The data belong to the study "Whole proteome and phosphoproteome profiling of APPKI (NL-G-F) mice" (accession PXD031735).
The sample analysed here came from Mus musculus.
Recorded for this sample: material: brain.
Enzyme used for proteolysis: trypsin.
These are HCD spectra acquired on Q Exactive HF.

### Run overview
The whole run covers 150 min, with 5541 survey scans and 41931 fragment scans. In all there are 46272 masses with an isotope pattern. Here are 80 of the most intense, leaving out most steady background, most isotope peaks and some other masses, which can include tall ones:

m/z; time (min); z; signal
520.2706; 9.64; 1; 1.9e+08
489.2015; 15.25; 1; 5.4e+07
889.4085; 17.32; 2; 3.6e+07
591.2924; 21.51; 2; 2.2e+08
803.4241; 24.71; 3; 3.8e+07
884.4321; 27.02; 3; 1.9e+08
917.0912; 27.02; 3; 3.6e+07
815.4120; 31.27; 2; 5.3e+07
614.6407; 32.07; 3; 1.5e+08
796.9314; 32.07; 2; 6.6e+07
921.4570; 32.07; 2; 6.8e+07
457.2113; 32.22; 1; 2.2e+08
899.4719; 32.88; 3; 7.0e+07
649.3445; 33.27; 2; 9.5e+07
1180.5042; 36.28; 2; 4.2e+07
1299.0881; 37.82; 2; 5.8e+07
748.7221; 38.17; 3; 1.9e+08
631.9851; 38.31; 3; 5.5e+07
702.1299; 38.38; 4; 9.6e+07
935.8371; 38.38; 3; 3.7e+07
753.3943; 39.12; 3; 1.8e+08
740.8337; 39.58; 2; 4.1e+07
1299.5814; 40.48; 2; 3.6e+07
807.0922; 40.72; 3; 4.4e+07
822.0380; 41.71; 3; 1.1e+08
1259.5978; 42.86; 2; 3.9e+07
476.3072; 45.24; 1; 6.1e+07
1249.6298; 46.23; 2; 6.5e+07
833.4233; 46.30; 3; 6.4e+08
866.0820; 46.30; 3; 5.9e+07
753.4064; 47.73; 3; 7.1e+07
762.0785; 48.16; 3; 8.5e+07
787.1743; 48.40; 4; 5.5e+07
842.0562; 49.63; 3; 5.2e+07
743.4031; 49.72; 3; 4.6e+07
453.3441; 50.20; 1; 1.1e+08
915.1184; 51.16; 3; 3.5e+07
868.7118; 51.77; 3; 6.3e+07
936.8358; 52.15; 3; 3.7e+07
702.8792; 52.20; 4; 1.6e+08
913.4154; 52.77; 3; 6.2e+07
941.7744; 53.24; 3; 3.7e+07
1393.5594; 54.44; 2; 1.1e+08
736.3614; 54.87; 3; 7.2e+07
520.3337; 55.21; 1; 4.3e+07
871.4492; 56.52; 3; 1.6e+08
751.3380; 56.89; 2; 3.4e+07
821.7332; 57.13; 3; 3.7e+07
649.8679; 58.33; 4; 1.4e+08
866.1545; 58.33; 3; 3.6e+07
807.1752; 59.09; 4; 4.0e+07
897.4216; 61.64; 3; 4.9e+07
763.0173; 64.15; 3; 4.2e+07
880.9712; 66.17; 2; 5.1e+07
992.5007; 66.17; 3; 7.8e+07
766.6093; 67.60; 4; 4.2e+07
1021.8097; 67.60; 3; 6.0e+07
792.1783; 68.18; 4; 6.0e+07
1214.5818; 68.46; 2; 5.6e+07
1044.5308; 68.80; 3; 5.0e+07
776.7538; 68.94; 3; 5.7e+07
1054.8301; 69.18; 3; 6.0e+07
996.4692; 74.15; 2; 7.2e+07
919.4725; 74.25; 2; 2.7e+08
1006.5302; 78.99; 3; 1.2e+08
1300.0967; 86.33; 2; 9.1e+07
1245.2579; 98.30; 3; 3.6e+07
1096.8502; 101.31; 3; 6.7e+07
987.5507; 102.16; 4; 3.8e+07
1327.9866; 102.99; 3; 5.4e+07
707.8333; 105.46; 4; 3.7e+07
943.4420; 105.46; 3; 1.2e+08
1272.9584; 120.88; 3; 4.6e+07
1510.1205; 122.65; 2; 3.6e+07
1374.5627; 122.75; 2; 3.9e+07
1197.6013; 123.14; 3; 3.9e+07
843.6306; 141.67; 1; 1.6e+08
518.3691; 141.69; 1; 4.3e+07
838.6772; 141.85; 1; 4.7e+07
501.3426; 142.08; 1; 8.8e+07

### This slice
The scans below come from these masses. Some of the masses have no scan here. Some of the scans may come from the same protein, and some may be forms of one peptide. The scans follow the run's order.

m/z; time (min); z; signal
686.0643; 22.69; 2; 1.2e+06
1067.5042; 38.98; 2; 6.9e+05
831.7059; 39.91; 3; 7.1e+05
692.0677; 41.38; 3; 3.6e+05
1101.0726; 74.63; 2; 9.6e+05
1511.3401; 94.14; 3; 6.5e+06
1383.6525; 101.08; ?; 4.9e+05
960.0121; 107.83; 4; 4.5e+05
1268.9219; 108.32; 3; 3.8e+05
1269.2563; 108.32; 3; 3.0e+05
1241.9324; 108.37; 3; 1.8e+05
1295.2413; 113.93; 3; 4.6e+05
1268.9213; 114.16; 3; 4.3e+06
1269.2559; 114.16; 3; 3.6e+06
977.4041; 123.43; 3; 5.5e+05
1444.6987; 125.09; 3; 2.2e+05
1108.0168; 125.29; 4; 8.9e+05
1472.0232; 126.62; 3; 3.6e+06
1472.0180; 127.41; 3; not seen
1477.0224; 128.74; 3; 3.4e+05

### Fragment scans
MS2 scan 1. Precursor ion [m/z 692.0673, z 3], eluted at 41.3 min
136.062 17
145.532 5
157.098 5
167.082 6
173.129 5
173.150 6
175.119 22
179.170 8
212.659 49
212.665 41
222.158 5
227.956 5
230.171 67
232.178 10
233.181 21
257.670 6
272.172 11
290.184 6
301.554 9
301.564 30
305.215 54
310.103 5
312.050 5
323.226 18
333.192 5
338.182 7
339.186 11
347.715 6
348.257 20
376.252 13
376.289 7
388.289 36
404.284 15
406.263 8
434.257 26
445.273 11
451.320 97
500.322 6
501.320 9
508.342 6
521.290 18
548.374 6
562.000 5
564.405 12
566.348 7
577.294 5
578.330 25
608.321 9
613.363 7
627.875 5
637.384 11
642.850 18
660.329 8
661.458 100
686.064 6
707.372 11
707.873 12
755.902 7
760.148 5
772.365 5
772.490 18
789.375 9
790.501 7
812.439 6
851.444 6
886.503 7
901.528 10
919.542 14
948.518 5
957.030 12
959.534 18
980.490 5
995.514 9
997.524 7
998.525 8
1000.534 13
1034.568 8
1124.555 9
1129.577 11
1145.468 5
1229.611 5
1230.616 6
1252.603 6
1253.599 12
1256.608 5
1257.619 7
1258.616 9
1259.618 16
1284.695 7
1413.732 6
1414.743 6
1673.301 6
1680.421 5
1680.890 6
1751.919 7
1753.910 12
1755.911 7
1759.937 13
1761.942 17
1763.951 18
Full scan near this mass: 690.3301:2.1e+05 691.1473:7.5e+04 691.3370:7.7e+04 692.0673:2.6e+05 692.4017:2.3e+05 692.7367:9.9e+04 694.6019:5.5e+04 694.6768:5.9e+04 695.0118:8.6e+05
Candidate: (+304.21)-ESSK(+304.21)DEEPLK(+304.21)
Conf.: high, 99%
From: Microtubule-associated protein 2 (Map2, P20357)
Fragment ions: y1+ (451.32), y2+ (564.41), y3+ (661.46), y4+ (790.50), y5+ (919.54), y6+ (1034.57), b1+ (434.26), b2+ (521.29), b3+ (608.32), b5++ (578.33), b6+ (1284.70), b6++ (642.85), b7+ (1413.73), b7++ (707.37), b8++ (755.90), b9++ (812.44), y4-H2O+ (772.49), y5-H2O+ (901.53), a1+ (406.26), precursor-H2O+++ (686.06), cleaved tag (305.22), b7++ 13C (707.87), b7+ 13C (1414.74)

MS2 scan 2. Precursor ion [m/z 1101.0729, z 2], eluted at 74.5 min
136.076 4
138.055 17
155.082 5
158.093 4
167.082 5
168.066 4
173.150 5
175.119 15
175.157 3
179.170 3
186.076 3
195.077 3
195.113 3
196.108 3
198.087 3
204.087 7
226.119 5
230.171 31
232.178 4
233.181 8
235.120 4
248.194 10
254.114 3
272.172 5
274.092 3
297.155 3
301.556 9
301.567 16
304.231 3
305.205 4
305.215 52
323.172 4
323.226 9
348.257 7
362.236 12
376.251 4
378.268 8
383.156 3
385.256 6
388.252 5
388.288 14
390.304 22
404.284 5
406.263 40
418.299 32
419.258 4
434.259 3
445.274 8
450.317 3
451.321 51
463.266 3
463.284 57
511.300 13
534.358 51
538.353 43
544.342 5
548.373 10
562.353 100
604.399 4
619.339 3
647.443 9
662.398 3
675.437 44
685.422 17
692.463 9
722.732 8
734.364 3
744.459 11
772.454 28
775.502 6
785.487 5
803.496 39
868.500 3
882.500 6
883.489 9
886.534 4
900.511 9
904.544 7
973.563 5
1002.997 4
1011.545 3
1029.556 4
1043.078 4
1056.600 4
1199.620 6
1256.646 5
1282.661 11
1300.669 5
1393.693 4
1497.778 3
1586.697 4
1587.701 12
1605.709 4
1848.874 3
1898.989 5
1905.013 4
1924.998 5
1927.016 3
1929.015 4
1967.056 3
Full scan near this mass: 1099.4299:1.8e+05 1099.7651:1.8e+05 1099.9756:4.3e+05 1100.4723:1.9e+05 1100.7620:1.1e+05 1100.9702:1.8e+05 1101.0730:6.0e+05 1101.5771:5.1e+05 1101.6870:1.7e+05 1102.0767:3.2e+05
Candidate: (+304.21)-TGVIQTS(+79.97)TEQSFSK(+304.21)
Conf.: fairly high, 85%
Alternative assignments: (+304.21)-TGVIQTST(+79.97)EQSFSK(+304.21), very low, 10%
From: Microtubule-associated protein 2 (Map2, P20357)
Fragment ions (best match): y1+ (451.32), y2+ (538.35), y3+ (685.42), y4+ (772.45), y5+ (900.51), y6+ (1029.56), b1+ (406.26), b2+ (463.28), b3+ (562.35), b4+ (675.44), b5+ (803.50), b6+ (904.54), y5-H2O+ (882.50), y5-NH3+ (883.49), y6-H2O+ (1011.55), y8-H3PO4+ (1199.62), y9-H3PO4+ (1300.67), b2-H2O+ (445.27), b3-H2O+ (544.34), b5-H2O+ (785.49), b6-H2O+ (886.53), b7-H3PO4+ (973.56), a1+ (378.27), a3+ (534.36), a4+ (647.44), a5+ (775.50), cleaved tag (305.22)

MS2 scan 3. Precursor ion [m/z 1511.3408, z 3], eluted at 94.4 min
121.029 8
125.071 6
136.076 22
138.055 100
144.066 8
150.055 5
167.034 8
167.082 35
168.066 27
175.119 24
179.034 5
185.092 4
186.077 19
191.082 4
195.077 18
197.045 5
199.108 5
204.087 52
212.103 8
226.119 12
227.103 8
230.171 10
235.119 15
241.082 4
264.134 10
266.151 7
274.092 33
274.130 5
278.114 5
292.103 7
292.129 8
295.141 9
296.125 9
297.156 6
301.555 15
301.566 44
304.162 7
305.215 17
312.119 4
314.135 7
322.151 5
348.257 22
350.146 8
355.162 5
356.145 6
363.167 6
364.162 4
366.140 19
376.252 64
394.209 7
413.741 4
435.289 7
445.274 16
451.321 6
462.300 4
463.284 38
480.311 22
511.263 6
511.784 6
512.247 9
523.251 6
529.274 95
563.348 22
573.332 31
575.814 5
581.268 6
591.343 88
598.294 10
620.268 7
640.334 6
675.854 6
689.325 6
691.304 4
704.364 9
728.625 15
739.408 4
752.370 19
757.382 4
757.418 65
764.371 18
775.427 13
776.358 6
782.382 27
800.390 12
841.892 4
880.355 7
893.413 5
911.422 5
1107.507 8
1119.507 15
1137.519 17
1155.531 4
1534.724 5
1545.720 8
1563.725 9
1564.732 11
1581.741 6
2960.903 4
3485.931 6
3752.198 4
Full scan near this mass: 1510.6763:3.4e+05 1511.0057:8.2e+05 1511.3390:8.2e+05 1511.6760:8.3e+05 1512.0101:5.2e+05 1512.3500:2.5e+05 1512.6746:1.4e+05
Candidate: (+304.21)-ASQPS(+79.97)PPAQEAGYSTLAQSYTPDHPSELPEEPSS(+79.97)PQER selected as M+2
Conf.: low, 45%
Alternative assignments: (+304.21)-ASQPS(+79.97)PPAQEAGYSTLAQSYT(+79.97)PDHPSELPEEPSSPQER selected as M+2, very low, 10%; (+304.21)-ASQPS(+79.97)PPAQEAGYS(+79.97)TLAQSYTPDHPSELPEEPSSPQER selected as M+2, very low, 10%; (+304.21)-ASQPS(+79.97)PPAQEAGYSTLAQS(+79.97)YTPDHPSELPEEPSSPQER selected as M+2, very low, 5%
From: Microtubule-associated protein 2 (Map2, P20357), if the peptide is right
Fragment ions (best match): y1+ (175.12), y2+ (304.16), y4+ (529.27), y7+ (880.36), b1+ (376.25), b2+ (463.28), b3+ (591.34), y4-H2O+ (511.26), y4-NH3+ (512.25), y5-H3PO4+ (598.29), y7-H3PO4+ (782.38), y8-H3PO4+ (911.42), y10-H3PO4+ (1137.52), y14-H3PO4+ (1563.73), b2-H2O+ (445.27), b3-H2O+ (573.33), b5-H3PO4+ (757.42), a1+ (348.26), a2+ (435.29), a3+ (563.35), int. PS-H2O (167.08), int. PS (185.09), int. TP (199.11), int. QP (226.12), int. PE (227.10), int. HP (235.12), int. PPA (266.15), int. AGY (292.13), int. TPD-H2O (296.13), int. PAQ (297.16), int. TPD (314.14), int. HPS (322.15), int. PDH (350.15), int. PQE (355.16), int. PEE (356.15), int. PPAQ (394.21), int. PPAQE (523.25), immonium Y (136.08), cleaved tag (305.22), y14-H3PO4+ 13C (1564.73)

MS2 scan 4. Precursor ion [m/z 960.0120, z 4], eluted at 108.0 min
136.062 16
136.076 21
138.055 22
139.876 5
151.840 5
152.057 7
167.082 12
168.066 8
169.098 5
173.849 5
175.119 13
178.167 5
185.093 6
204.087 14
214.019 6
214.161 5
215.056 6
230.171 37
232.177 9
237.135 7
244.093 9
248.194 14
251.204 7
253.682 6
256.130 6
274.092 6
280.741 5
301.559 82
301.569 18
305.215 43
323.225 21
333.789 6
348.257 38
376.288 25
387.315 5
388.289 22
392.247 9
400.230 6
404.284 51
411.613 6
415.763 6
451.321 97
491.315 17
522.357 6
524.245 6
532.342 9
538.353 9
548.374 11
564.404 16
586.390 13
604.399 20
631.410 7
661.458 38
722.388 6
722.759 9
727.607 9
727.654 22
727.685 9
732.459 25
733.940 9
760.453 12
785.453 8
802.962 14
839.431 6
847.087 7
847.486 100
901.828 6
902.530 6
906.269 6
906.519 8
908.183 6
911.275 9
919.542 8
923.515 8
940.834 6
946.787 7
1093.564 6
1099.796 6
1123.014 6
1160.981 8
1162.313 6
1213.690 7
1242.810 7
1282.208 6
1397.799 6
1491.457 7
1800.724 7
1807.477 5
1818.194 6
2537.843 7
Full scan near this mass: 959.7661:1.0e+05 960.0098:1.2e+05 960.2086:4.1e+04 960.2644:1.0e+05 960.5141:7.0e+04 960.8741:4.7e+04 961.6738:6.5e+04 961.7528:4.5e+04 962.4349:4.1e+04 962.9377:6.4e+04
Candidate: (+304.21)-VSLQDPS(+79.97)ALATS(+79.97)K(+304.21)ESSK(+304.21)DEEPLK(+304.21) selected as M+1
Conf.: very low, 15%
Alternative assignments: (+304.21)-VSLQDPS(+79.97)ALAT(+79.97)SK(+304.21)ESSK(+304.21)DEEPLK(+304.21) selected as M+1, very low, 10%; (+304.21)-VSLQDPS(+79.97)ALATSK(+304.21)ESS(+79.97)K(+304.21)DEEPLK(+304.21) selected as M+1, very low, 10%; (+304.21)-VSLQDPSALATSK(+304.21)ES(+79.97)S(+79.97)K(+304.21)DEEPLK(+304.21) selected as M+1, very low, 10%
From: Microtubule-associated protein 2 (Map2, P20357), if the peptide is right
Fragment ions (best match): y1+ (451.32), y2+ (564.40), y3+ (661.46), y5+ (919.54), y7++ (733.94), b1+ (404.28), b2+ (491.32), b3+ (604.40), b4+ (732.46), b5+ (847.49), b3-H2O+ (586.39), a1+ (376.29), cleaved tag (305.22)

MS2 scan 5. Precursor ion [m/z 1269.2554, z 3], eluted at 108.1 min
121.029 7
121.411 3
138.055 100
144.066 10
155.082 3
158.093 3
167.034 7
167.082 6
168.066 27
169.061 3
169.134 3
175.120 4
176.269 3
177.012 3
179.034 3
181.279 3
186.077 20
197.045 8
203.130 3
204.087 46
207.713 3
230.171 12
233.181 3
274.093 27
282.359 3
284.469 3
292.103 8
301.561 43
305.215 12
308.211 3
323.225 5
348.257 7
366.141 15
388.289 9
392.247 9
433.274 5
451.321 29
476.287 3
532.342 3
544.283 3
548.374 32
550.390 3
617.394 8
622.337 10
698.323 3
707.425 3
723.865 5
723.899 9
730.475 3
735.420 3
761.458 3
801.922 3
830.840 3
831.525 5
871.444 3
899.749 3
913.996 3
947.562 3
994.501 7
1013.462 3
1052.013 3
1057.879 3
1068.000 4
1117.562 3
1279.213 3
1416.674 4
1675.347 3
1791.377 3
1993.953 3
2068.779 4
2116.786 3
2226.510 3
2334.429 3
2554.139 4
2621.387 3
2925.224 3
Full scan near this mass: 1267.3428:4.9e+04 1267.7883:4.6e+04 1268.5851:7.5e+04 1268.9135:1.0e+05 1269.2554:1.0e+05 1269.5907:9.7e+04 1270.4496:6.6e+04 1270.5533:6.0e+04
Candidate: (+304.21)-STELGSDY(+79.97)YELSDSRGSAQESLDTIS(+79.97)PK(+304.21) selected as M+2
Conf.: very low, 30%
Alternative assignments: (+304.21)-STELGSDYY(+79.97)ELSDSRGSAQESLDTIS(+79.97)PK(+304.21) selected as M+2, very low, 20%; (+304.21)-STELGSDYYELSDSRGSAQES(+79.97)LDTIS(+79.97)PK(+304.21) selected as M+2, very low, 10%; (+304.21)-STELGSDYYELSDSRGS(+79.97)AQESLDTIS(+79.97)PK(+304.21) selected as M+2, very low, 5%
From: Microtubule-associated protein 2 (Map2, P20357), if the peptide is right
Fragment ions (best match): y1+ (451.32), y2+ (548.37), b1+ (392.25), b3+ (622.34), b4+ (735.42), b7+ (994.50), y3-H3PO4+ (617.39), y4-H3PO4+ (730.48), y5-H3PO4+ (831.53), a4+ (707.43), cleaved tag (305.22)

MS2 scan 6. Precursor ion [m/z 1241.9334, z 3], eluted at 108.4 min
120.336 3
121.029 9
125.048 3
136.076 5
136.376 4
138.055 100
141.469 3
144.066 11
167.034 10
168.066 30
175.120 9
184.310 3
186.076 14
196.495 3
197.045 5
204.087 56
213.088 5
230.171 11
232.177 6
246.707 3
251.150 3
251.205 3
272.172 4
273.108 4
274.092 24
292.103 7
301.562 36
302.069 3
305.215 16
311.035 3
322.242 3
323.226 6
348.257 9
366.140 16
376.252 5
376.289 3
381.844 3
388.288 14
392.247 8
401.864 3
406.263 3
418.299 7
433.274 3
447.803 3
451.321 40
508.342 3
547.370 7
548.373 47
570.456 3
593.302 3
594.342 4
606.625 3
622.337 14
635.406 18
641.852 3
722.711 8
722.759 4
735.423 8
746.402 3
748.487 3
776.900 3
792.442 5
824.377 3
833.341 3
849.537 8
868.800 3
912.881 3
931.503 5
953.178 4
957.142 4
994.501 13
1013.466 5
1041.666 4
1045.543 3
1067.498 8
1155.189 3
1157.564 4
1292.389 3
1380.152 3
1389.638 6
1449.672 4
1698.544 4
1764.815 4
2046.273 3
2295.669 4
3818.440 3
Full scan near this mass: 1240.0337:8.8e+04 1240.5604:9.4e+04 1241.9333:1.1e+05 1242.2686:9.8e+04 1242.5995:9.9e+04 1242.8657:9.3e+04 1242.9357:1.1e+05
Candidate: (+304.21)-STELGSDYYELSDSRGS(+79.97)AQESLDTISPK(+304.21)
Conf.: low, 55%
Alternative assignments: (+304.21)-STELGSDYYELSDS(+79.97)RGSAQESLDTISPK(+304.21), very low, 35%; (+304.21)-STELGSDYYELSDSRGSAQES(+79.97)LDTISPK(+304.21), very low, 10%
From: Microtubule-associated protein 2 (Map2, P20357)
Fragment ions (best match): y1+ (451.32), y2+ (548.37), y3+ (635.41), y4+ (748.49), y5+ (849.54), b1+ (392.25), b3+ (622.34), b4+ (735.42), b5+ (792.44), b7+ (994.50), b8+ (1157.56), b10+ (1449.67), b13+ (1764.82), y15-H3PO4++ (931.50), b17-H3PO4++ (1067.50), a3+ (594.34), immonium Y (136.08), cleaved tag (305.22)

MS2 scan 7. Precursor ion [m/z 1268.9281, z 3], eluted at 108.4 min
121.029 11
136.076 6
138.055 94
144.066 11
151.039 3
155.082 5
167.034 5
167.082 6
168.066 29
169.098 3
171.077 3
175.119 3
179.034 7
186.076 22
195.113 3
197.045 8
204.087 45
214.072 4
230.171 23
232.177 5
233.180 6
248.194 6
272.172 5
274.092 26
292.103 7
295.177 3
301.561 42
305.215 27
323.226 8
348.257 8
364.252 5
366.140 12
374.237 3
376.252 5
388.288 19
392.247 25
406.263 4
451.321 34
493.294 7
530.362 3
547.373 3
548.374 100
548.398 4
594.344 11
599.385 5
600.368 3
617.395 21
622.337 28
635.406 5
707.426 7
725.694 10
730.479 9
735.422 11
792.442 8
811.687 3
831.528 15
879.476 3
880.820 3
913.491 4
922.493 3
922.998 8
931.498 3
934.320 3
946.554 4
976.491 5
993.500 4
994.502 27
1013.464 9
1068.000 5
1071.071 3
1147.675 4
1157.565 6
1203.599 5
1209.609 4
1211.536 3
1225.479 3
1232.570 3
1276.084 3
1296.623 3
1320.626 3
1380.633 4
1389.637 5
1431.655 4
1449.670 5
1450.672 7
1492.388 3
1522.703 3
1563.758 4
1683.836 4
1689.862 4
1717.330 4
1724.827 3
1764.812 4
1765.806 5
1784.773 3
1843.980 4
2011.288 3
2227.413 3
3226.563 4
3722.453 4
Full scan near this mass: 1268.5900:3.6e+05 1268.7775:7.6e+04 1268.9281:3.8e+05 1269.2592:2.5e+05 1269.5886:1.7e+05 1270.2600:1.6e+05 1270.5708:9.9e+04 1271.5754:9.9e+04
Candidate: (+304.21)-STELGSDYYELS(+79.97)DSRGSAQESLDTIS(+79.97)PK(+304.21) selected as M+1
Conf.: very low, 30%
Alternative assignments: (+304.21)-STELGSDYYELSDSRGSAQES(+79.97)LDTIS(+79.97)PK(+304.21) selected as M+1, very low, 25%; (+304.21)-STELGSDYYELSDS(+79.97)RGSAQESLDTIS(+79.97)PK(+304.21) selected as M+1, very low, 15%; (+304.21)-STELGSDYYELSDSRGS(+79.97)AQESLDTIS(+79.97)PK(+304.21) selected as M+1, very low, 15%
From: Microtubule-associated protein 2 (Map2, P20357)
Fragment ions (best match): y1+ (451.32), y2+ (548.37), b1+ (392.25), b2+ (493.29), b3+ (622.34), b4+ (735.42), b5+ (792.44), b6+ (879.48), b7+ (994.50), b8+ (1157.57), b9+ (1320.63), b10+ (1449.67), y2-H2O+ (530.36), y3-H3PO4+ (617.40), y4-H3PO4+ (730.48), y5-H3PO4+ (831.53), y6-H3PO4+ (946.55), y15-H3PO4++ (931.50), b7-H2O+ (976.49), b10-H2O+ (1431.66), a1+ (364.25), a3+ (594.34), a4+ (707.43), immonium Y (136.08), cleaved tag (305.22), b10+ 13C (1450.67)

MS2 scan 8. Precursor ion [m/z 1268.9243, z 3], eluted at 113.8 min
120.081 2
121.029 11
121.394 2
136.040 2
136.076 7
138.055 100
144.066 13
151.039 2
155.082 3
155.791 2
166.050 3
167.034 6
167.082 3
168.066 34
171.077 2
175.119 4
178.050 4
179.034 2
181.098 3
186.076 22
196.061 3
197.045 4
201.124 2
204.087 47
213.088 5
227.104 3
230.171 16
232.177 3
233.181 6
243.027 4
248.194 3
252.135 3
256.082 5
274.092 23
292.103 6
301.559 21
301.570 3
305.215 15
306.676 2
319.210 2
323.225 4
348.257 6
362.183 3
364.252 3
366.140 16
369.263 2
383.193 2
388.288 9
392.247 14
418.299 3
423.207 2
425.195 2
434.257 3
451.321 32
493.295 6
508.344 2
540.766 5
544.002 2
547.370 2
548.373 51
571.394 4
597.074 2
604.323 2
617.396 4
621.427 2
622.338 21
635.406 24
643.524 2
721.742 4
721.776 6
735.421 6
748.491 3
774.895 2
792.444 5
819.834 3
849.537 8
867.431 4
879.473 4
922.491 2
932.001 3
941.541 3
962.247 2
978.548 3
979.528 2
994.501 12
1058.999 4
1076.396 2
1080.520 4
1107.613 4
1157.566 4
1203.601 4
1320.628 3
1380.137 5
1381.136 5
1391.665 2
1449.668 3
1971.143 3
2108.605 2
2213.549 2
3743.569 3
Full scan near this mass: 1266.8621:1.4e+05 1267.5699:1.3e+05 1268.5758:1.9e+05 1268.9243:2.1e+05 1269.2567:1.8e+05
Candidate: (+304.21)-STELGSDYYELSDSRGS(+79.97)AQES(+79.97)LDTISPK(+304.21) selected as M+1
Conf.: very low, 25%
Alternative assignments: (+304.21)-STELGSDYYELSDS(+79.97)RGSAQES(+79.97)LDTISPK(+304.21) selected as M+1, very low, 25%; (+304.21)-STELGSDYYELS(+79.97)DSRGSAQES(+79.97)LDTISPK(+304.21) selected as M+1, very low, 25%; (+304.21)-STELGSDYYELSDS(+79.97)RGS(+79.97)AQESLDTISPK(+304.21) selected as M+1, very low, 10%
From: Microtubule-associated protein 2 (Map2, P20357), if the peptide is right
Fragment ions (best match): y1+ (451.32), y2+ (548.37), y3+ (635.41), y4+ (748.49), y5+ (849.54), b1+ (392.25), b2+ (493.30), b3+ (622.34), b4+ (735.42), b5+ (792.44), b6+ (879.47), b7+ (994.50), b8+ (1157.57), b9+ (1320.63), b10+ (1449.67), y3-H2O+ (617.40), b3-H2O+ (604.32), a1+ (364.25), immonium Y (136.08), cleaved tag (305.22)

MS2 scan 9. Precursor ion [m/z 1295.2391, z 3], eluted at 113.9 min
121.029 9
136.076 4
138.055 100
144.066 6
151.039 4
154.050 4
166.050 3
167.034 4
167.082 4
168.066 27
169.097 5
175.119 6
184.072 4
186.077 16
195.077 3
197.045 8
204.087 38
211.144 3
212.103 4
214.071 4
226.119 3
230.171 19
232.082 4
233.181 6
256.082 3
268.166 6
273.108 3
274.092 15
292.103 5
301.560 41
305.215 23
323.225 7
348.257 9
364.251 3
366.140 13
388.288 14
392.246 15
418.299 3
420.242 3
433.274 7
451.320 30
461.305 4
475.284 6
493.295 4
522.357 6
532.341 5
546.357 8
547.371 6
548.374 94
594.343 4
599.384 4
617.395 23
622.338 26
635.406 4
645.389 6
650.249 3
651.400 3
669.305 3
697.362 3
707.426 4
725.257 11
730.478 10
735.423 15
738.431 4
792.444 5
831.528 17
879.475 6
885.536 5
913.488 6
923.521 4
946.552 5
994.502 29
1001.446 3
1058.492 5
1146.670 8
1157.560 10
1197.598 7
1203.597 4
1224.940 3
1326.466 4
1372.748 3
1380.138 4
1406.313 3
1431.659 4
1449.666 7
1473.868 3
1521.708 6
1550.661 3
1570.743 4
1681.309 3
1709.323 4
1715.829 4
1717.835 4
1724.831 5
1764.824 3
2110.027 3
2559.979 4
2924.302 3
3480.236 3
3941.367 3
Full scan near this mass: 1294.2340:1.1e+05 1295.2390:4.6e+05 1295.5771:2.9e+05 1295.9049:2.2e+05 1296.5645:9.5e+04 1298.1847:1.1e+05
Candidate: (+304.21)-STELGSDYYELSDS(+79.97)RGS(+79.97)AQESLDTIS(+79.97)PK(+304.21)
Conf.: fairly high, 90%
From: Microtubule-associated protein 2 (Map2, P20357)
Fragment ions: y1+ (451.32), y2+ (548.37), b1+ (392.25), b2+ (493.30), b3+ (622.34), b4+ (735.42), b5+ (792.44), b6+ (879.48), b7+ (994.50), b8+ (1157.56), b10+ (1449.67), b13+ (1764.82), y3-H3PO4+ (617.40), y3-H2O+ (697.36), y4-H3PO4+ (730.48), y5-H3PO4+ (831.53), y6-H3PO4+ (946.55), y8-H3PO4+ (1146.67), b2-H2O+ (475.28), b10-H2O+ (1431.66), a1+ (364.25), a3+ (594.34), a4+ (707.43), immonium Y (136.08), cleaved tag (305.22)

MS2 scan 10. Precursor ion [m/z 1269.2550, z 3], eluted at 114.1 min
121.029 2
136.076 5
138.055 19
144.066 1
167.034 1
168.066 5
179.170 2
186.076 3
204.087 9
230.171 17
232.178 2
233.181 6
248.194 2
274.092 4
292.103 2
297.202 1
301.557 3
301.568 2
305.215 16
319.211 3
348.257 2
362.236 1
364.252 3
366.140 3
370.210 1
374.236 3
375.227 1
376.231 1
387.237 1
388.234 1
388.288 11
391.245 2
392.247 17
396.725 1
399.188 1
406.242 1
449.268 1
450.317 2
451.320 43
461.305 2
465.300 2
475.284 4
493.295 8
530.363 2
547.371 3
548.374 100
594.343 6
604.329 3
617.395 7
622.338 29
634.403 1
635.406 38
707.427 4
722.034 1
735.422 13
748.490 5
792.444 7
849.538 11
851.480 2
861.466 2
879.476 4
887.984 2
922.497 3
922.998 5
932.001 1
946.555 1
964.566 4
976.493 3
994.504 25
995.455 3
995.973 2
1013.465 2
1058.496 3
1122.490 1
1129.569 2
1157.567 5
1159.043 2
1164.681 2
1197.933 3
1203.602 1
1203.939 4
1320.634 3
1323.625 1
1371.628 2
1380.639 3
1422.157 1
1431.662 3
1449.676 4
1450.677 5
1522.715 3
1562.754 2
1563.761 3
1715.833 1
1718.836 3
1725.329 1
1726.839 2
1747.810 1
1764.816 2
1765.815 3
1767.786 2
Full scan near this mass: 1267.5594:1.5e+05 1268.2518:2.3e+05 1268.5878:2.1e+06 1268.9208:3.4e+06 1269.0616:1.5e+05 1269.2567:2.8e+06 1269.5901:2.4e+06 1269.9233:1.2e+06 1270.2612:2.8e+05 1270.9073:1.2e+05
Candidate: (+304.21)-STELGSDYYELSDS(+79.97)RGS(+79.97)AQESLDTISPK(+304.21) selected as M+2
Conf.: medium, 75%
Alternative assignments: (+304.21)-STELGSDYYELS(+79.97)DSRGS(+79.97)AQESLDTISPK(+304.21) selected as M+2, very low, 10%; (+304.21)-STELGSDYYELSDS(+79.97)RGSAQES(+79.97)LDTISPK(+304.21) selected as M+2, very low, 5%
From: Microtubule-associated protein 2 (Map2, P20357)
Fragment ions (best match): y1+ (451.32), y2+ (548.37), y3+ (635.41), y4+ (748.49), y5+ (849.54), y6+ (964.57), y8+ (1164.68), b1+ (392.25), b2+ (493.30), b3+ (622.34), b4+ (735.42), b5+ (792.44), b6+ (879.48), b7+ (994.50), b8+ (1157.57), b9+ (1320.63), b10+ (1449.68), b11+ (1562.75), b13+ (1764.82), y2-H2O+ (530.36), y3-H2O+ (617.40), y6-H2O+ (946.56), y14-H3PO4++ (887.98), b2-H2O+ (475.28), b3-H2O+ (604.33), b6-H2O+ (861.47), b7-H2O+ (976.49), b10-H2O+ (1431.66), a1+ (364.25), a2+ (465.30), a3+ (594.34), a4+ (707.43), a6+ (851.48), a8+ (1129.57), immonium Y (136.08), cleaved tag (305.22), b10+ 13C (1450.68), b11+ 13C (1563.76), b13+ 13C (1765.82)

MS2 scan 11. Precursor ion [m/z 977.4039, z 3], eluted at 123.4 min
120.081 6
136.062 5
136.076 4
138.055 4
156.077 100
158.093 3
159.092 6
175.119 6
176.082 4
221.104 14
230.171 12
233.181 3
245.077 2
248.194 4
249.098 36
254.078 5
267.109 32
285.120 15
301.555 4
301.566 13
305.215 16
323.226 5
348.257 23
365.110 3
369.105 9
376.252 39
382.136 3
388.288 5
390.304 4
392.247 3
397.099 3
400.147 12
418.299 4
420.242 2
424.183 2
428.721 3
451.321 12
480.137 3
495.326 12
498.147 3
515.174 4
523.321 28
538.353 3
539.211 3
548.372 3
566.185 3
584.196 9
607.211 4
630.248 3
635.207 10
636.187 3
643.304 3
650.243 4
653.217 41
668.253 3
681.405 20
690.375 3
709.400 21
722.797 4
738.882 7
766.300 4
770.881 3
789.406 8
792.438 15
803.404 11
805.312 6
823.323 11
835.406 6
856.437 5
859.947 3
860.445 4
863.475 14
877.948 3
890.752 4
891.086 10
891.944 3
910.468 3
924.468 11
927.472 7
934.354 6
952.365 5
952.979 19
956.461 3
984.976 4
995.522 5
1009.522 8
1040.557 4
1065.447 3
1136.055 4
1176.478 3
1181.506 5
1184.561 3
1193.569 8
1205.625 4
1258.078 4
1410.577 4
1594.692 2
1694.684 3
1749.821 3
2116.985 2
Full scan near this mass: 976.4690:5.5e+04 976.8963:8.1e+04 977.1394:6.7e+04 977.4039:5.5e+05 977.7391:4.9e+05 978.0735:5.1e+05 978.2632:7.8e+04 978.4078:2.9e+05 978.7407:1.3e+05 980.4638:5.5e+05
Candidate: (+304.21)-AFWM(+15.99)AIGGDRDEIEGLS(+79.97)S(+79.97)DDEH
Conf.: high, 99%
From: Alpha- and gamma-adaptin-binding protein p34 (Aagab, Q8R2R3)
Fragment ions: y1+ (156.08), y2+ (285.12), y3+ (400.15), y4+ (515.17), b1+ (376.25), b2+ (523.32), b3+ (709.40), b4+ (856.44), b5+ (927.47), b6+ (1040.56), b11++ (770.88), b12++ (835.41), b13++ (891.94), b14++ (956.46), b15++ (984.98), y2-H2O+ (267.11), y3-H2O+ (382.14), y5-H3PO4+ (584.20), b4-CH4SO+ (792.44), b5-CH4SO+ (863.48), b9-CH4SO+ (1205.63), a1+ (348.26), a2+ (495.33), a3+ (681.41), int. DE (245.08), immonium F (120.08), immonium W (159.09), cleaved tag (305.22)

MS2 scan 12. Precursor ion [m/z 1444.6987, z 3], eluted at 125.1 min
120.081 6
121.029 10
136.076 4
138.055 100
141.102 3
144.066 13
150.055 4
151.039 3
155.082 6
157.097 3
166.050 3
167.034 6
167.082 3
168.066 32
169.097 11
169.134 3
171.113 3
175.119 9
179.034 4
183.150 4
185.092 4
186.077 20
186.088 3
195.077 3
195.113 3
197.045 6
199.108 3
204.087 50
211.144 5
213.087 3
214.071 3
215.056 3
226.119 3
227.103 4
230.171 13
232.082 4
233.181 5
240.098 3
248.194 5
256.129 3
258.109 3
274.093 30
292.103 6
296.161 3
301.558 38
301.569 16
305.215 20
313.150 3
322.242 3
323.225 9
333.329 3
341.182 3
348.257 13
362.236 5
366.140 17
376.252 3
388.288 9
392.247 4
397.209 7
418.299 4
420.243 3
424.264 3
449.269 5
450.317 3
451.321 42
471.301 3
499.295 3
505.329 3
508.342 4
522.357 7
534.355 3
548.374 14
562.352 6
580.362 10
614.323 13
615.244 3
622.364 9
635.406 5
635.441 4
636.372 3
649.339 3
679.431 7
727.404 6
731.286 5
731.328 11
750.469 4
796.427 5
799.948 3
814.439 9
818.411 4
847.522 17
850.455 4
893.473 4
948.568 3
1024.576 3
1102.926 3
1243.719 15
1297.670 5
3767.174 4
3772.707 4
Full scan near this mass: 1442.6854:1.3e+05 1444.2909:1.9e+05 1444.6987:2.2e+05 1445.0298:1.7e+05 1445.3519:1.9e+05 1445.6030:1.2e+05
Candidate: (+304.21)-GHDLSPLASDILTNTSGS(+79.97)MDEGDDYLPPTTPAVEK(+304.21)
Conf.: very low, 25%
Alternative assignments: (+304.21)-GHDLSPLASDILTNTS(+79.97)GSMDEGDDYLPPTTPAVEK(+304.21), very low, 25%; (+304.21)-GHDLSPLASDILTNT(+79.97)SGSMDEGDDYLPPTTPAVEK(+304.21), very low, 15%; (+304.21)-GHDLSPLASDILT(+79.97)NTSGSMDEGDDYLPPTTPAVEK(+304.21), very low, 10%
From: Microtubule-associated protein 2 (Map2, P20357), if the peptide is right
Fragment ions (best match): y1+ (451.32), y2+ (580.36), y3+ (679.43), y4+ (750.47), y5+ (847.52), y5++ (424.26), y6+ (948.57), y9+ (1243.72), y9++ (622.36), b1+ (362.24), b2+ (499.30), b3+ (614.32), b4+ (727.40), b5+ (814.44), b7+ (1024.58), b10+ (1297.67), b10++ (649.34), y2-H2O+ (562.35), b5-H2O+ (796.43), b6-H2O+ (893.47), a2+ (471.30), int. PPT (296.16), int. PPTT (397.21), immonium Y (136.08), cleaved tag (305.22)

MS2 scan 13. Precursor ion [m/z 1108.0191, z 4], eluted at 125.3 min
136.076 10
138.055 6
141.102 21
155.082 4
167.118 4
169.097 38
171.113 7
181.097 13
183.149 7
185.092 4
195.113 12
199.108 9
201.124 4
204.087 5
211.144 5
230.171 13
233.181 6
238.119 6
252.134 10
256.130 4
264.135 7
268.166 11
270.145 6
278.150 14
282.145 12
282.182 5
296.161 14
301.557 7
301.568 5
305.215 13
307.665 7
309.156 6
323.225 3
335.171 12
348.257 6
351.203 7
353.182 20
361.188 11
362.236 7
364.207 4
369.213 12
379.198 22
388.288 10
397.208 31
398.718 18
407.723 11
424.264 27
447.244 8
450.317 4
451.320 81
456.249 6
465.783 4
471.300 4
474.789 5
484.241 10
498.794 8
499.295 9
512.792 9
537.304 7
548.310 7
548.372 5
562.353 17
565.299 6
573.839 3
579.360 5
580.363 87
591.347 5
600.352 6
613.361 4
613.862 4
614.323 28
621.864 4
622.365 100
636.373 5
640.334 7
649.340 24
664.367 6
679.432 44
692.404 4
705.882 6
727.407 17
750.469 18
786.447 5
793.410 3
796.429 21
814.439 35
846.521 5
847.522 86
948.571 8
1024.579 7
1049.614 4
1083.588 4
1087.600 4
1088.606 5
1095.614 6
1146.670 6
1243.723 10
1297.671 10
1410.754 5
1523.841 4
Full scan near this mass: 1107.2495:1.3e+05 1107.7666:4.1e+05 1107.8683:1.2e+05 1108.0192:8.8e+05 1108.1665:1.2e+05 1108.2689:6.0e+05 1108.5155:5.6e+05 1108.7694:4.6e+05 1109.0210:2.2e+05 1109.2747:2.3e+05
Candidate: (+304.21)-GHDLSPLASDILTNTS(+79.97)GS(+79.97)M(+15.99)DEGDDYLPPTTPAVEK(+304.21) selected as M+1
Conf.: very low, 15%
Alternative assignments: (+304.21)-GHDLSPLASDILT(+79.97)NTS(+79.97)GSM(+15.99)DEGDDYLPPTTPAVEK(+304.21) selected as M+1, very low, 15%; (+304.21)-GHDLSPLASDILT(+79.97)NTSGS(+79.97)M(+15.99)DEGDDYLPPTTPAVEK(+304.21) selected as M+1, very low, 15%; (+304.21)-GHDLSPLASDILTNT(+79.97)S(+79.97)GSM(+15.99)DEGDDYLPPTTPAVEK(+304.21) selected as M+1, very low, 10%
From: Microtubule-associated protein 2 (Map2, P20357), if the peptide is right
Fragment ions (best match): y1+ (451.32), y2+ (580.36), y3+ (679.43), y4+ (750.47), y5+ (847.52), y5++ (424.26), y6+ (948.57), y6++ (474.79), y7+ (1049.61), y8+ (1146.67), y8++ (573.84), y9+ (1243.72), y9++ (622.37), b1+ (362.24), b2+ (499.30), b3+ (614.32), b3++ (307.67), b4+ (727.41), b4++ (364.21), b5+ (814.44), b5++ (407.72), b6++ (456.25), b7+ (1024.58), b7++ (512.79), b8+ (1095.61), b8++ (548.31), b10+ (1297.67), b10++ (649.34), b11+ (1410.75), b11++ (705.88), b12+ (1523.84), y2-H2O+ (562.35), y6-H2O++ (465.78), y9-H2O++ (613.36), b5-H2O+ (796.43), b5-H2O++ (398.72), b6-H2O++ (447.24), b10-H2O++ (640.33), a2+ (471.30), a5+ (786.45), int. PA-CO (141.10), int. PP-CO (167.12), int. PA (169.10), int. AV (171.11), int. PT-H2O (181.10), int. PL-CO (183.15), int. SP (185.09), int. PP (195.11), int. PT (199.11), int. LS (201.12), int. PL (211.14), int. TPA-H2O (252.13), int. PAV (268.17), int. TPA (270.15), int. PPT-H2O (278.15), int. PLA (282.18), int. PPT (296.16), int. SPLA (369.21), int. PPTT (397.21), int. PLASD (484.24), int. PPTTPA (565.30), immonium Y (136.08), cleaved tag (305.22), y9-H2O++ 13C (613.86)

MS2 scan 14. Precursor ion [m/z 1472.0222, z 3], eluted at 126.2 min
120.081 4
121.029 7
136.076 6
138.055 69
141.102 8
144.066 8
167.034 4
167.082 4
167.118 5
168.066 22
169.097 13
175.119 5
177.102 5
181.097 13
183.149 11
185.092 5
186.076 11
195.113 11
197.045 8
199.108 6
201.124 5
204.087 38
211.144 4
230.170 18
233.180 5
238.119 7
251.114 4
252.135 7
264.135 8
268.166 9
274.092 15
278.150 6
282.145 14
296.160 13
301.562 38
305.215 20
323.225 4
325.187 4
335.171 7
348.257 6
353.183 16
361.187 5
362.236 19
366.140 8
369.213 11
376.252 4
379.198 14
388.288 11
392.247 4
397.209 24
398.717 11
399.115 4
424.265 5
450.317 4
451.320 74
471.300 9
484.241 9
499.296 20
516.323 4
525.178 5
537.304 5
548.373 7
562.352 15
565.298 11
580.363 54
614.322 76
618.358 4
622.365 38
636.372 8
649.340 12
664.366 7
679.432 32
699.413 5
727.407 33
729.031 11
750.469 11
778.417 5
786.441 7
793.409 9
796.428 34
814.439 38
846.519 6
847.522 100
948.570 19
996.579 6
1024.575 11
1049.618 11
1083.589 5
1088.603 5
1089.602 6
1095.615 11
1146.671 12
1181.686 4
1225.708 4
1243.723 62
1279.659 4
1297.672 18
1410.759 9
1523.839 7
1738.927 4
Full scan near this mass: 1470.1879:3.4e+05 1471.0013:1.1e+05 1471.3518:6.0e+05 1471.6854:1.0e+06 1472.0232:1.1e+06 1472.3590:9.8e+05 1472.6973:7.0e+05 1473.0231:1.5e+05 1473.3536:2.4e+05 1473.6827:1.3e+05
Candidate: (+304.21)-GHDLSPLASDILTNTS(+79.97)GS(+79.97)MDEGDDYLPPTTPAVEK(+304.21) selected as M+2
Conf.: very low, 25%
Alternative assignments: (+304.21)-GHDLSPLASDILTNT(+79.97)S(+79.97)GSMDEGDDYLPPTTPAVEK(+304.21) selected as M+2, very low, 15%; (+304.21)-GHDLSPLASDILTNT(+79.97)SGS(+79.97)MDEGDDYLPPTTPAVEK(+304.21) selected as M+2, very low, 15%; (+304.21)-GHDLSPLASDILTNTS(+79.97)GSMDEGDDY(+79.97)LPPTTPAVEK(+304.21) selected as M+2, very low, 10%
From: Microtubule-associated protein 2 (Map2, P20357), if the peptide is right
Fragment ions (best match): y1+ (451.32), y2+ (580.36), y3+ (679.43), y4+ (750.47), y5+ (847.52), y5++ (424.27), y6+ (948.57), y7+ (1049.62), y8+ (1146.67), y9+ (1243.72), y9++ (622.37), b1+ (362.24), b2+ (499.30), b3+ (614.32), b4+ (727.41), b5+ (814.44), b7+ (1024.58), b8+ (1095.62), b10+ (1297.67), b10++ (649.34), b11+ (1410.76), b12+ (1523.84), b14+ (1738.93), y2-H2O+ (562.35), y9-H2O+ (1225.71), b5-H2O+ (796.43), b5-H2O++ (398.72), b10-H2O+ (1279.66), a2+ (471.30), a4+ (699.41), a5+ (786.44), a7+ (996.58), int. PA-CO (141.10), int. SP-H2O (167.08), int. PP-CO (167.12), int. PA (169.10), int. PT-H2O (181.10), int. PL-CO (183.15), int. SP (185.09), int. PP (195.11), int. PT (199.11), int. LS (201.12), int. PL (211.14), int. PAV (268.17), int. PPT-H2O (278.15), int. PPT (296.16), int. SPLA (369.21), int. PPTT (397.21), int. PLASD (484.24), int. PPTTPA (565.30), immonium Y (136.08), cleaved tag (305.22)

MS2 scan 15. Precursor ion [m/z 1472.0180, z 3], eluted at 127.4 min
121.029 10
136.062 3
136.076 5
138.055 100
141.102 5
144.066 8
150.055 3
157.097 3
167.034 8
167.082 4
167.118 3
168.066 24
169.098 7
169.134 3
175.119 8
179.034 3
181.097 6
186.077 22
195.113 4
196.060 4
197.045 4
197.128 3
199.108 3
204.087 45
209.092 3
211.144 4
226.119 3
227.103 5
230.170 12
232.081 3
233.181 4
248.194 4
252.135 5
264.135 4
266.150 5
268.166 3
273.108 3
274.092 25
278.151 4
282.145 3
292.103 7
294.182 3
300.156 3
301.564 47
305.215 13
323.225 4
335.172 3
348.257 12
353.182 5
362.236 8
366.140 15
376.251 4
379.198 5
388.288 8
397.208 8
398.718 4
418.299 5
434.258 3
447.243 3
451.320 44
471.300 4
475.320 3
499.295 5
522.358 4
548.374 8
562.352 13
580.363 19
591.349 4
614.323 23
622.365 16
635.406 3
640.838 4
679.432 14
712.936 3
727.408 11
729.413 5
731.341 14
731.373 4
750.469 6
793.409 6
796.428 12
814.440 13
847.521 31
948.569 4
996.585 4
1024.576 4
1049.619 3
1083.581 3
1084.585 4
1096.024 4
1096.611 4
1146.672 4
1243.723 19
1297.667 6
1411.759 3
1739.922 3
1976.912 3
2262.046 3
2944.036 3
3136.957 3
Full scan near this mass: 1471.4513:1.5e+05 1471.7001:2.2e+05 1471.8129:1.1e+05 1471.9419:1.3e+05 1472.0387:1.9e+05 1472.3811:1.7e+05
Candidate: (+304.21)-GHDLSPLASDILTNTSGS(+79.97)MDEGDDY(+79.97)LPPTTPAVEK(+304.21) selected as M+2
Conf.: very low, 10%
Alternative assignments: (+304.21)-GHDLSPLASDILTNTS(+79.97)GSMDEGDDY(+79.97)LPPTTPAVEK(+304.21) selected as M+2, very low, 10%; (+304.21)-GHDLSPLASDILTNTS(+79.97)GS(+79.97)MDEGDDYLPPTTPAVEK(+304.21) selected as M+2, very low, 10%; (+304.21)-GHDLSPLASDILT(+79.97)N(+0.98)TSGSMDEGDDY(+79.97)LPPTTPAVEK(+304.21) selected as M+1, very low, 10%
From: Microtubule-associated protein 2 (Map2, P20357), if the peptide is right
Fragment ions (best match): y1+ (451.32), y2+ (580.36), y3+ (679.43), y4+ (750.47), y5+ (847.52), y6+ (948.57), y7+ (1049.62), y8+ (1146.67), y9+ (1243.72), y9++ (622.37), b1+ (362.24), b2+ (499.30), b3+ (614.32), b4+ (727.41), b5+ (814.44), b7+ (1024.58), b10+ (1297.67), y2-H2O+ (562.35), y34-H3PO4++ (1976.91), b5-H2O+ (796.43), b5-H2O++ (398.72), b6-H2O++ (447.24), a2+ (471.30), a7+ (996.59), int. PAV (268.17), int. PTT-H2O (282.15), int. PTT (300.16), int. PPTT (397.21), immonium Y (136.08), cleaved tag (305.22)

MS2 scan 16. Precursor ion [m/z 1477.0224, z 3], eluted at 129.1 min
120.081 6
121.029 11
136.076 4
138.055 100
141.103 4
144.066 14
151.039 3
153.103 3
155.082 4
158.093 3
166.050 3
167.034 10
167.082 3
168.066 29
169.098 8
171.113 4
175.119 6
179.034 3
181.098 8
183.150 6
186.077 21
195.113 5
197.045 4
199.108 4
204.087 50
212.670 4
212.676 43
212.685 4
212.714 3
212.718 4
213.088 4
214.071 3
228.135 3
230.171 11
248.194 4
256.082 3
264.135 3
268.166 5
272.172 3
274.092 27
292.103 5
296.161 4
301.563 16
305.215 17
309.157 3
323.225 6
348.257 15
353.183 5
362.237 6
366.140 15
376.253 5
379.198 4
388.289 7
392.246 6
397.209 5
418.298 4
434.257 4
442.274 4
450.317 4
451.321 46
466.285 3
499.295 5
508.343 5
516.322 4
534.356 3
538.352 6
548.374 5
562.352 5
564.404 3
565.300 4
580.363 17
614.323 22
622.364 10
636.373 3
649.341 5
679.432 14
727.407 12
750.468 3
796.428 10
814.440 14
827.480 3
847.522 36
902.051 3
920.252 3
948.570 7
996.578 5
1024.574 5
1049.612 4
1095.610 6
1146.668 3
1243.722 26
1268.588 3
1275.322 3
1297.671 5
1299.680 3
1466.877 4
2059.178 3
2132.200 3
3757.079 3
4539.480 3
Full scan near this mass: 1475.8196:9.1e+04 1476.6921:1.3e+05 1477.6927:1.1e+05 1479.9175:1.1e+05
Candidate: (+304.21)-GHDLSPLASDILTNTS(+79.97)GS(+79.97)M(+15.99)DEGDDYLPPTTPAVEK(+304.21) selected as M+1
Conf.: very low, 15%
Alternative assignments: (+304.21)-GHDLSPLASDILTNTS(+79.97)GSM(+15.99)DEGDDY(+79.97)LPPTTPAVEK(+304.21) selected as M+1, very low, 10%; (+304.21)-GHDLSPLASDILTNTSGS(+79.97)M(+15.99)DEGDDY(+79.97)LPPTTPAVEK(+304.21) selected as M+1, very low, 10%; (+304.21)-GHDLSPLASDILT(+79.97)NTS(+79.97)GSM(+15.99)DEGDDYLPPTTPAVEK(+304.21) selected as M+1, very low, 10%
From: Microtubule-associated protein 2 (Map2, P20357), if the peptide is right
Fragment ions (best match): y1+ (451.32), y2+ (580.36), y3+ (679.43), y4+ (750.47), y5+ (847.52), y6+ (948.57), y7+ (1049.61), y8+ (1146.67), y9+ (1243.72), y9++ (622.36), b1+ (362.24), b2+ (499.30), b3+ (614.32), b4+ (727.41), b5+ (814.44), b7+ (1024.57), b8+ (1095.61), b10+ (1297.67), b10++ (649.34), y2-H2O+ (562.35), b5-H2O+ (796.43), a7+ (996.58), int. PAV (268.17), int. PPT (296.16), int. PPTT (397.21), int. PPTTPA (565.30), immonium Y (136.08), cleaved tag (305.22)

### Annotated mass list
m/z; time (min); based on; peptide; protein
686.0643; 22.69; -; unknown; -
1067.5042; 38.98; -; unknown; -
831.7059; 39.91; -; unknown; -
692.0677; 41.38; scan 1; (+304.21)-ESSK(+304.21)DEEPLK(+304.21); Map2
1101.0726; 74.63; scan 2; (+304.21)-TGVIQTS(+79.97)TEQSFSK(+304.21) (site uncertain); Map2
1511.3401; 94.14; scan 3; (+304.21)-ASQPS(+79.97)PPAQEAGYSTLAQSYTPDHPSELPEEPSS(+79.97)PQER selected as M+2 (only a guess); Map2, if the peptide is right
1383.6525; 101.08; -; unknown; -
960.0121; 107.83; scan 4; (+304.21)-VSLQDPS(+79.97)ALATS(+79.97)K(+304.21)ESSK(+304.21)DEEPLK(+304.21) selected as M+1 (only a guess); Map2, if the peptide is right
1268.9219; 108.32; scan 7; (+304.21)-STELGSDYYELS(+79.97)DSRGSAQESLDTIS(+79.97)PK(+304.21) selected as M+1 (site uncertain); Map2
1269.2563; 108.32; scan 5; (+304.21)-STELGSDY(+79.97)YELSDSRGSAQESLDTIS(+79.97)PK(+304.21) selected as M+2 (only a guess); Map2, if the peptide is right
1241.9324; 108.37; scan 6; (+304.21)-STELGSDYYELSDSRGS(+79.97)AQESLDTISPK(+304.21) (site uncertain); Map2
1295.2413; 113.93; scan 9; (+304.21)-STELGSDYYELSDS(+79.97)RGS(+79.97)AQESLDTIS(+79.97)PK(+304.21); Map2
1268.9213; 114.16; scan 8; (+304.21)-STELGSDYYELSDSRGS(+79.97)AQES(+79.97)LDTISPK(+304.21) selected as M+1 (only a guess); Map2, if the peptide is right
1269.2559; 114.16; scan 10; (+304.21)-STELGSDYYELSDS(+79.97)RGS(+79.97)AQESLDTISPK(+304.21) selected as M+2 (site uncertain); Map2
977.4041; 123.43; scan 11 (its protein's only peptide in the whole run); (+304.21)-AFWM(+15.99)AIGGDRDEIEGLS(+79.97)S(+79.97)DDEH; Aagab (rests on one peptide)
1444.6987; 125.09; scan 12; (+304.21)-GHDLSPLASDILTNTSGS(+79.97)MDEGDDYLPPTTPAVEK(+304.21) (only a guess); Map2, if the peptide is right
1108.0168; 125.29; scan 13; (+304.21)-GHDLSPLASDILTNTS(+79.97)GS(+79.97)M(+15.99)DEGDDYLPPTTPAVEK(+304.21) selected as M+1 (only a guess); Map2, if the peptide is right
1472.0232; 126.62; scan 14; (+304.21)-GHDLSPLASDILTNTS(+79.97)GS(+79.97)MDEGDDYLPPTTPAVEK(+304.21) selected as M+2 (only a guess); Map2, if the peptide is right
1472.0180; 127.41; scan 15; (+304.21)-GHDLSPLASDILTNTSGS(+79.97)MDEGDDY(+79.97)LPPTTPAVEK(+304.21) selected as M+2 (only a guess); Map2, if the peptide is right
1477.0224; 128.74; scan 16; (+304.21)-GHDLSPLASDILTNTS(+79.97)GS(+79.97)M(+15.99)DEGDDYLPPTTPAVEK(+304.21) selected as M+1 (only a guess); Map2, if the peptide is right

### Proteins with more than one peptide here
- Scans 1, 2, 6, 7, 9 and 10: 3 peptides of Microtubule-associated protein 2 (Map2, P20357). These scans cover residues 363-372, 466-479 and 583-610 of its 1828 residues. Scans 3, 4, 5, 8, 12, 13, 14, 15 and 16 may belong here too.